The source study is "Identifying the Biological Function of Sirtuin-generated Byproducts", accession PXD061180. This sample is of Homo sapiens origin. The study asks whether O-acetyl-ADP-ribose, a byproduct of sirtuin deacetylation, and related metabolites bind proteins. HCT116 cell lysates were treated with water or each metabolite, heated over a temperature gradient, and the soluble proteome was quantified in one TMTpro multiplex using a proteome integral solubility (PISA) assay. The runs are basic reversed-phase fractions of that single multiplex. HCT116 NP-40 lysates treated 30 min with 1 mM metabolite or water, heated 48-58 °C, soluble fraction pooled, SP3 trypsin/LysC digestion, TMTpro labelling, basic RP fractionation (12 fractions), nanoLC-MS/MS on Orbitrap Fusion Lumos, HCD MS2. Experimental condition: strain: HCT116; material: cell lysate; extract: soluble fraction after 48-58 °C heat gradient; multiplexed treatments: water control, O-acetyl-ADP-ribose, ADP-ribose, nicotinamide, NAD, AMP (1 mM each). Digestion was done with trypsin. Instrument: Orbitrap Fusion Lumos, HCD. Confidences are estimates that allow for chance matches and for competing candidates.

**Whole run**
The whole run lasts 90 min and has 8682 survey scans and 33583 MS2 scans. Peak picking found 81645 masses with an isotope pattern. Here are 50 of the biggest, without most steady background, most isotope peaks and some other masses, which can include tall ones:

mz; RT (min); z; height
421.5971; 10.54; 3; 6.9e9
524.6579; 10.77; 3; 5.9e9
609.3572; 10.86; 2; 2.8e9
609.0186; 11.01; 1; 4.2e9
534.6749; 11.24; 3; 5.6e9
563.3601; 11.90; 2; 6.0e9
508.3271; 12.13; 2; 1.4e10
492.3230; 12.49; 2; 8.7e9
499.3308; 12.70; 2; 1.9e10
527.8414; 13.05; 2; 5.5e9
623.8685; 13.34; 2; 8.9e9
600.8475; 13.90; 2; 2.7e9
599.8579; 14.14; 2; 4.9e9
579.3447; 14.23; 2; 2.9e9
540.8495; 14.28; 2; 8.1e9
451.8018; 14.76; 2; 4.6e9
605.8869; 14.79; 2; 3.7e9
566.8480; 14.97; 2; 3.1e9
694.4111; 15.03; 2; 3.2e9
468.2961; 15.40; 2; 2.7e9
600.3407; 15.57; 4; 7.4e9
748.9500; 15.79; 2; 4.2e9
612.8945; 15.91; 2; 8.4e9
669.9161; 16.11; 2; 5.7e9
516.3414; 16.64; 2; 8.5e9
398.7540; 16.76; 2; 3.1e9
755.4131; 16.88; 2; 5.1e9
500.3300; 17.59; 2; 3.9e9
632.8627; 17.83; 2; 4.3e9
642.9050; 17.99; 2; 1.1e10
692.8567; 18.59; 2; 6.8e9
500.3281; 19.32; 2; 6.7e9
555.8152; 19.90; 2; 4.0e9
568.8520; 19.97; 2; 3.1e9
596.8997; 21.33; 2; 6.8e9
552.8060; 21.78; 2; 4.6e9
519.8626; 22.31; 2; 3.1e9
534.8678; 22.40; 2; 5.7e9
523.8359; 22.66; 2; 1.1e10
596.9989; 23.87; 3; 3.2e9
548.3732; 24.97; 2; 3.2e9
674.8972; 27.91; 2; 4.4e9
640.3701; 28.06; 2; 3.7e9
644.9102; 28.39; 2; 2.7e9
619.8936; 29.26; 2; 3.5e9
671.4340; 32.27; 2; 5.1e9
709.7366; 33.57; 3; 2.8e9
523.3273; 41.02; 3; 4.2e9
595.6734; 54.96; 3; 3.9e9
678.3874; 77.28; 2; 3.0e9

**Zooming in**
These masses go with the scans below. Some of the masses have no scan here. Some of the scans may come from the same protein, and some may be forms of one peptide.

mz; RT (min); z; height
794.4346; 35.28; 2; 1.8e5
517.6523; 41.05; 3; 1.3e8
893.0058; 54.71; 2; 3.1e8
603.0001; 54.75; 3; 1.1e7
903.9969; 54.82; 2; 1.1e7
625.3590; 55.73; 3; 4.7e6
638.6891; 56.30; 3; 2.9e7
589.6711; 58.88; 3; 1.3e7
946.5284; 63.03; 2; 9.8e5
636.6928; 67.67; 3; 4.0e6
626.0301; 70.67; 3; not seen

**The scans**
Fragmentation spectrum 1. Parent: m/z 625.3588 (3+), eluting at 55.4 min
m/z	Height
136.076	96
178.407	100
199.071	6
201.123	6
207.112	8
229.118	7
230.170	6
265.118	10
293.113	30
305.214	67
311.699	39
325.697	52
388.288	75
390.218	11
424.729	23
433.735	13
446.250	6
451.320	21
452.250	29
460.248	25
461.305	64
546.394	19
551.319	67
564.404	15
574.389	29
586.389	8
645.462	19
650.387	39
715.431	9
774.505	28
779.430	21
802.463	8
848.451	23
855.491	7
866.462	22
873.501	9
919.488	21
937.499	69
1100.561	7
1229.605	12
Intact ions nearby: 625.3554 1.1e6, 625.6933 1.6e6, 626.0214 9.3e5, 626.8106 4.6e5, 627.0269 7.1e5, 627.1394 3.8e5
Call: unknown

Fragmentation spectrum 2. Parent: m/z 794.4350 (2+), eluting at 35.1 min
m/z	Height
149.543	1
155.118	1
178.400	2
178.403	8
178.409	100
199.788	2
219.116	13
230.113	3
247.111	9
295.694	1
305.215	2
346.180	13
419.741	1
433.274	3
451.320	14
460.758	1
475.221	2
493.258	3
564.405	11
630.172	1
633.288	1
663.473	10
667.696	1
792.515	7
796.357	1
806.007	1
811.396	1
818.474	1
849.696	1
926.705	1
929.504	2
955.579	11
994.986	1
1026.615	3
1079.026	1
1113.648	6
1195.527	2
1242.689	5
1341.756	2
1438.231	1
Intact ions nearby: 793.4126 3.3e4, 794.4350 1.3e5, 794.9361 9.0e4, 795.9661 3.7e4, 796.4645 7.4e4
Call: M[Oxidation]VVESAYEVIK[TMTpro]
Estimated probability: 99%
Other contenders: none close
Matched peaks: y1 at 451.320; a2 at 219.116; b3 at 346.180; y2 at 564.405; y5 at 955.579; y3 at 663.473; b2 at 247.111; y4 at 792.515; y7 at 1113.648; y8 at 1242.689; y6 at 1026.615; tag ion at 305.215; y9 at 1341.756; b4 at 475.221; b7 at 796.357; b6 at 633.288

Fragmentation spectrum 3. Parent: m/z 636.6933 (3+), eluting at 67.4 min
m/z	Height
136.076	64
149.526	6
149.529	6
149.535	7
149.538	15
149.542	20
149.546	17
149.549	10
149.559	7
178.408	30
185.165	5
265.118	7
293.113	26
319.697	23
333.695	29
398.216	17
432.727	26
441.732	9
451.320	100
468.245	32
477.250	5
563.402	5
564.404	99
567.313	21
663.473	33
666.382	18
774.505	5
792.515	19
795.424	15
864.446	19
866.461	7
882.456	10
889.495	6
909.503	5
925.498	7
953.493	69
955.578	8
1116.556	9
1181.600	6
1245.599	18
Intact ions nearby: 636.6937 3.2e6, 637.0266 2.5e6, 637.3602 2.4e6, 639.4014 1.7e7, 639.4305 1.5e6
Compared with scan 2, the neutral mass is about 320.20 Da heavier. The peaks in common include scan 2's y1, y2, y3, y4 and y5. Shifted by that mass: scan 2's b2 to 567.313, b3 to 666.382, b4 to 795.424, b6 to 953.493, b7 to 1116.556.
Call: [TMTpro]-M[Dioxidation]VVESAYEVIK[TMTpro]
Estimated probability: 90%
Other contenders: none close
Matched peaks: y1 at 451.320; y2 at 564.404; b6 at 953.493; Imm-Y at 136.076; y3 at 663.473; b1 at 468.245; int(YE) at 293.113; b2 at 567.313; b5-H2O at 864.446; y4 at 792.515; b8 at 1245.599; b3 at 666.382; b4 at 795.424; b5 at 882.456; b7 at 1116.556; y5 at 955.578; int(YE-CO) at 265.118; a6 at 925.498; y4-H2O at 774.505

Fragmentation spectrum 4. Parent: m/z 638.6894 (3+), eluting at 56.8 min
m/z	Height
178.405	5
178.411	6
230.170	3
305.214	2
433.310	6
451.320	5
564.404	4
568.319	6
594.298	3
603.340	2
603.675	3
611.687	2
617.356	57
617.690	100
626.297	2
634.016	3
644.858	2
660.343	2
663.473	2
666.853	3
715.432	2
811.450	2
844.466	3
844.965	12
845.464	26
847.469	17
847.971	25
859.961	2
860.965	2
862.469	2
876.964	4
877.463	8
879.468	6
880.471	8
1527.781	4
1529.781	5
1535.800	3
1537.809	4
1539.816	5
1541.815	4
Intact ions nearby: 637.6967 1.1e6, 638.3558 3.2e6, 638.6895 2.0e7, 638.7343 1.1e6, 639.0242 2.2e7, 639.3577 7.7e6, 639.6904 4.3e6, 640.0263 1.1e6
Call: [TMTpro]-M[Oxidation]VVESAYEVIK[TMTpro] with a sodium ion in place of a proton (+21.982 Da); the site is not settled
Estimated probability: 40%
Other contenders: another sequence or form 60%
Matched peaks: parent-CH4SO³⁺ iso1 at 617.690; parent-CH4SO³⁺ at 617.356; y1-H2O at 433.310; y7²⁺ at 568.319; y1 at 451.320; y2 at 564.404; y3 at 663.473; b4-CH4SO at 715.432; tag ion at 305.214

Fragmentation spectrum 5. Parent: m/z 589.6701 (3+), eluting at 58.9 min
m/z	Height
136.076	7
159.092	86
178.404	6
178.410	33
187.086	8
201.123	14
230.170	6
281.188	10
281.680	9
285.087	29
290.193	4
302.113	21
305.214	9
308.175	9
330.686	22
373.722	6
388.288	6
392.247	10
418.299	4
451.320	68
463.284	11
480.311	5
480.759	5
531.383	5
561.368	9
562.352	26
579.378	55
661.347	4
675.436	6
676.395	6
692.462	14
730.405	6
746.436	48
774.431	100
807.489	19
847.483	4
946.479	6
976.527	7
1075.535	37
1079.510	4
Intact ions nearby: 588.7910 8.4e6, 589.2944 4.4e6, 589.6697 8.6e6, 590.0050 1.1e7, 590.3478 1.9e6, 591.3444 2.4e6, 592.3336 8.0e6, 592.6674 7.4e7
Call: [TMTpro]-SAD[Dehydrated]TLWDIQK[TMTpro]
Estimated probability: 45%
Other contenders: [TMTpro]-SADT[Dehydrated]LWDIQK[TMTpro] 40%
The peaks do not settle the modification site.
Matched peaks for the first candidate: b5 at 774.431; Imm-W at 159.092; y1 at 451.320; y2 at 579.378; a5 at 746.436; b7 at 1075.535; y2-NH3 at 562.352; int(WD) at 302.113; y4 at 807.489; y3 at 692.462; b2 at 463.284; b1 at 392.247; tag ion at 305.214; y2-NH3²⁺ at 281.680; y2-H2O at 561.368; y3-NH3 at 675.436; b4 at 661.347; y2²⁺ at 290.193

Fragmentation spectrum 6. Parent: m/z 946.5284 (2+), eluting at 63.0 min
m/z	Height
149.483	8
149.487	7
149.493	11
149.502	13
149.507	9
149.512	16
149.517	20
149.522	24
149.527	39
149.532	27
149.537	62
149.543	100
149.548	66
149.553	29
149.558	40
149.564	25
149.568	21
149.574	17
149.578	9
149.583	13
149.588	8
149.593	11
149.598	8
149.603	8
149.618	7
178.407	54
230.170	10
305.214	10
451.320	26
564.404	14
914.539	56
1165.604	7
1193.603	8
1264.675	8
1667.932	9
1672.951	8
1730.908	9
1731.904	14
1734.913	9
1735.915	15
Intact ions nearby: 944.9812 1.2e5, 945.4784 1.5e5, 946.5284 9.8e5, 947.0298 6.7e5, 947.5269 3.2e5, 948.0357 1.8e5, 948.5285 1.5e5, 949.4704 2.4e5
Call: unknown

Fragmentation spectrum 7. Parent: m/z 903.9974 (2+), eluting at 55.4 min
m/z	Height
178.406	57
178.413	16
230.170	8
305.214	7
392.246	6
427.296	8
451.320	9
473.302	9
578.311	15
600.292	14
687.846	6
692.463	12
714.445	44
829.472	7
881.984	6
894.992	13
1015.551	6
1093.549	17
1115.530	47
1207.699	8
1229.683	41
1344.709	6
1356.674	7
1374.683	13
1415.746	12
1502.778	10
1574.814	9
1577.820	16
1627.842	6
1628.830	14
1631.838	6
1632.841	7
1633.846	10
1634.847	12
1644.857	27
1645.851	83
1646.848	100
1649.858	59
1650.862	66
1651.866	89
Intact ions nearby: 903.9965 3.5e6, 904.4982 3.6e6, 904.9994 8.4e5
Call: [TMTpro]-SADTLWDIQK[TMTpro] + a sodium ion in place of a proton (+21.982 Da) (site open)
Estimated probability: 90%
Other contenders: none close
Matched peaks: b7 at 1115.530; y7 at 1229.683; b3 at 578.311; parent-H2O²⁺ at 894.992; y9 at 1415.746; y3 at 692.463; y1 at 451.320; y4 at 829.472; b9 at 1356.674; tag ion at 305.214; b1 at 392.246; y5 at 1015.551; y8 at 1344.709

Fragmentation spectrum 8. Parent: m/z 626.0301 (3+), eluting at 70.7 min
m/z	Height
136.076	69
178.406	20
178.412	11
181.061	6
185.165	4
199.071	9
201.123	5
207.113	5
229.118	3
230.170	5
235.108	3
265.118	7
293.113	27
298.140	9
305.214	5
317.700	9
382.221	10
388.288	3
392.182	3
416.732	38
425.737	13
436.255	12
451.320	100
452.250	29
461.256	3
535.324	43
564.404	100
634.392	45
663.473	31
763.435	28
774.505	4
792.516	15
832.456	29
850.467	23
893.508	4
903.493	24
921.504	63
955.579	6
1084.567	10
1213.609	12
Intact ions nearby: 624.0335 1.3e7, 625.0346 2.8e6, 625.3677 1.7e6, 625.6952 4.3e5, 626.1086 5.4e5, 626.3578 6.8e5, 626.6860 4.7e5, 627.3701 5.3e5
Against scan 3, the neutral mass is about 31.99 Da lighter. Shared peaks include scan 3's y1, y2, y3, y4 and y5. Moved by the same mass: scan 3's b1 to 436.255, b2 to 535.324, b3 to 634.392, b4 to 763.435, b5 to 850.467.
Call: [TMTpro]-MVVESAYEVIK[TMTpro]
Estimated probability: 99%
Other contenders: none close
Matched peaks: y1 at 451.320; y2 at 564.404; Imm-Y at 136.076; b6 at 921.504; b3 at 634.392; b2 at 535.324; y3 at 663.473; b5-H2O at 832.456; b4 at 763.435; int(YE) at 293.113; b6-H2O at 903.493; b5 at 850.467; y4 at 792.516; b1 at 436.255; b8 at 1213.609; b7 at 1084.567; int(YE-CO) at 265.118; y5 at 955.579; tag ion at 305.214; int(AY-CO) at 207.113; int(VE-CO) at 201.123; a6 at 893.508; y4-H2O at 774.505; int(AY) at 235.108; int(VE) at 229.118; int(YEV) at 392.182

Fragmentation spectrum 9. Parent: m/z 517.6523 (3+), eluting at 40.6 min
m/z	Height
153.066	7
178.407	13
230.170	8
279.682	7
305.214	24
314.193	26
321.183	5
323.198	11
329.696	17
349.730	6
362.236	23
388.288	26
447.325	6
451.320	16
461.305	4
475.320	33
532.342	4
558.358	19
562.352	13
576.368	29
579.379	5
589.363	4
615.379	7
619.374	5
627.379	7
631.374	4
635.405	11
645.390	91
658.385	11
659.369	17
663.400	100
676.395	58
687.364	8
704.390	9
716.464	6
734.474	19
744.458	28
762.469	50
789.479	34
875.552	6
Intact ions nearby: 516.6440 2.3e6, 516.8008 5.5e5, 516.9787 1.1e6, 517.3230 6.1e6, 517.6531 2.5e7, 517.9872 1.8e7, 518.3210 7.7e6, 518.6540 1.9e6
Call: [TMTpro]-GLTSVIN[Ammonia-loss]QK[TMTpro]
Estimated probability: 75%
Other contenders: another sequence or form 25%
Matched peaks: b4 at 663.400; b4-H2O at 645.390; y3 at 676.395; b5 at 762.469; y4 at 789.479; b2 at 475.320; b3 at 576.368; b5-H2O at 744.458; tag ion at 305.214; b1 at 362.236; a5 at 734.474; b3-H2O at 558.358; y3-NH3 at 659.369; y1 at 451.320; y2-NH3 at 562.352; y3-H2O at 658.385; a4 at 635.405; a2 at 447.325; b6 at 875.552; y2 at 579.379

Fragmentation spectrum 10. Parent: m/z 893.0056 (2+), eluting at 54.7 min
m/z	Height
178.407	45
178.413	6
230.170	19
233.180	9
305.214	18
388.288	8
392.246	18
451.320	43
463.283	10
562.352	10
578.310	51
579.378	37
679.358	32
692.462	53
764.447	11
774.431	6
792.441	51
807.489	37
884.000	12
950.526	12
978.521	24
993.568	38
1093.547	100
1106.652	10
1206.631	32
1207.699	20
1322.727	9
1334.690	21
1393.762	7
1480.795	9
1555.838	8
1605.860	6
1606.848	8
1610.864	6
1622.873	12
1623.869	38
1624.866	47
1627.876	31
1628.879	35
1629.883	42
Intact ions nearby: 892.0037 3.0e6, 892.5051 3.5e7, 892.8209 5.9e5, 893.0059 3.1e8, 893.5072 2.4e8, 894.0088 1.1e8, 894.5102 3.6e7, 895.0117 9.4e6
Compared with scan 7, the neutral mass is about 21.98 Da lighter. The peaks in common include that scan's b1, b3, y1 and y3. Moved by the same mass: that scan's b7 to 1093.547, b9 to 1334.690, y4 to 807.489, y5 to 993.568, y7 to 1207.699.
Call: [TMTpro]-SADTLWDIQK[TMTpro]
Estimated probability: 99%
Other contenders: none close
Matched peaks: b7 at 1093.547; y3 at 692.462; b5 at 792.441; b3 at 578.310; y1 at 451.320; y5 at 993.568; y4 at 807.489; y2 at 579.378; b4 at 679.358; b8 at 1206.631; b6 at 978.521; b9 at 1334.690; y7 at 1207.699; b1 at 392.246; tag ion at 305.214; parent-H2O²⁺ at 884.000; a6 at 950.526; a5 at 764.447; y6 at 1106.652; y2-NH3 at 562.352; b2 at 463.283; y8 at 1322.727; y9 at 1393.762; b5-H2O at 774.431

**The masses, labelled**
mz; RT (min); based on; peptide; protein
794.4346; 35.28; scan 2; M[Oxidation]VVESAYEVIK[TMTpro]; LDHB
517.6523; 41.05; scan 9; [TMTpro]-GLTSVIN[Ammonia-loss]QK[TMTpro] (uncertain); LDHB, if the peptide is right
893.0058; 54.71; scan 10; [TMTpro]-SADTLWDIQK[TMTpro]; LDHB
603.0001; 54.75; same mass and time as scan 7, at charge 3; [TMTpro]-SADTLWDIQK[TMTpro] and a sodium ion in place of a proton (+21.982 Da), position not fixed by the fragments; LDHB
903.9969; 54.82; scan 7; [TMTpro]-SADTLWDIQK[TMTpro] + a sodium ion in place of a proton (+21.982 Da) (site open); LDHB
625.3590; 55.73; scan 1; not assigned; -
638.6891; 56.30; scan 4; [TMTpro]-M[Oxidation]VVESAYEVIK[TMTpro], carrying a sodium ion in place of a proton (+21.982 Da) at an undetermined site (only a guess); LDHB, if the peptide is right
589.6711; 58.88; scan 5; [TMTpro]-SAD[Dehydrated]TLWDIQK[TMTpro] (site uncertain); LDHB
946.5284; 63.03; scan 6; not assigned; -
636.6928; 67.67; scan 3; [TMTpro]-M[Dioxidation]VVESAYEVIK[TMTpro]; LDHB
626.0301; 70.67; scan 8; [TMTpro]-MVVESAYEVIK[TMTpro]; LDHB

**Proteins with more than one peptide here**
- Scans 2, 3, 5, 7, 8 and 10: 2 peptides of L-lactate dehydrogenase B chain (LDHB, P07195). These scans cover residues 234-244 and 320-329 of its 334 residues. Scans 4 and 9 may belong here too.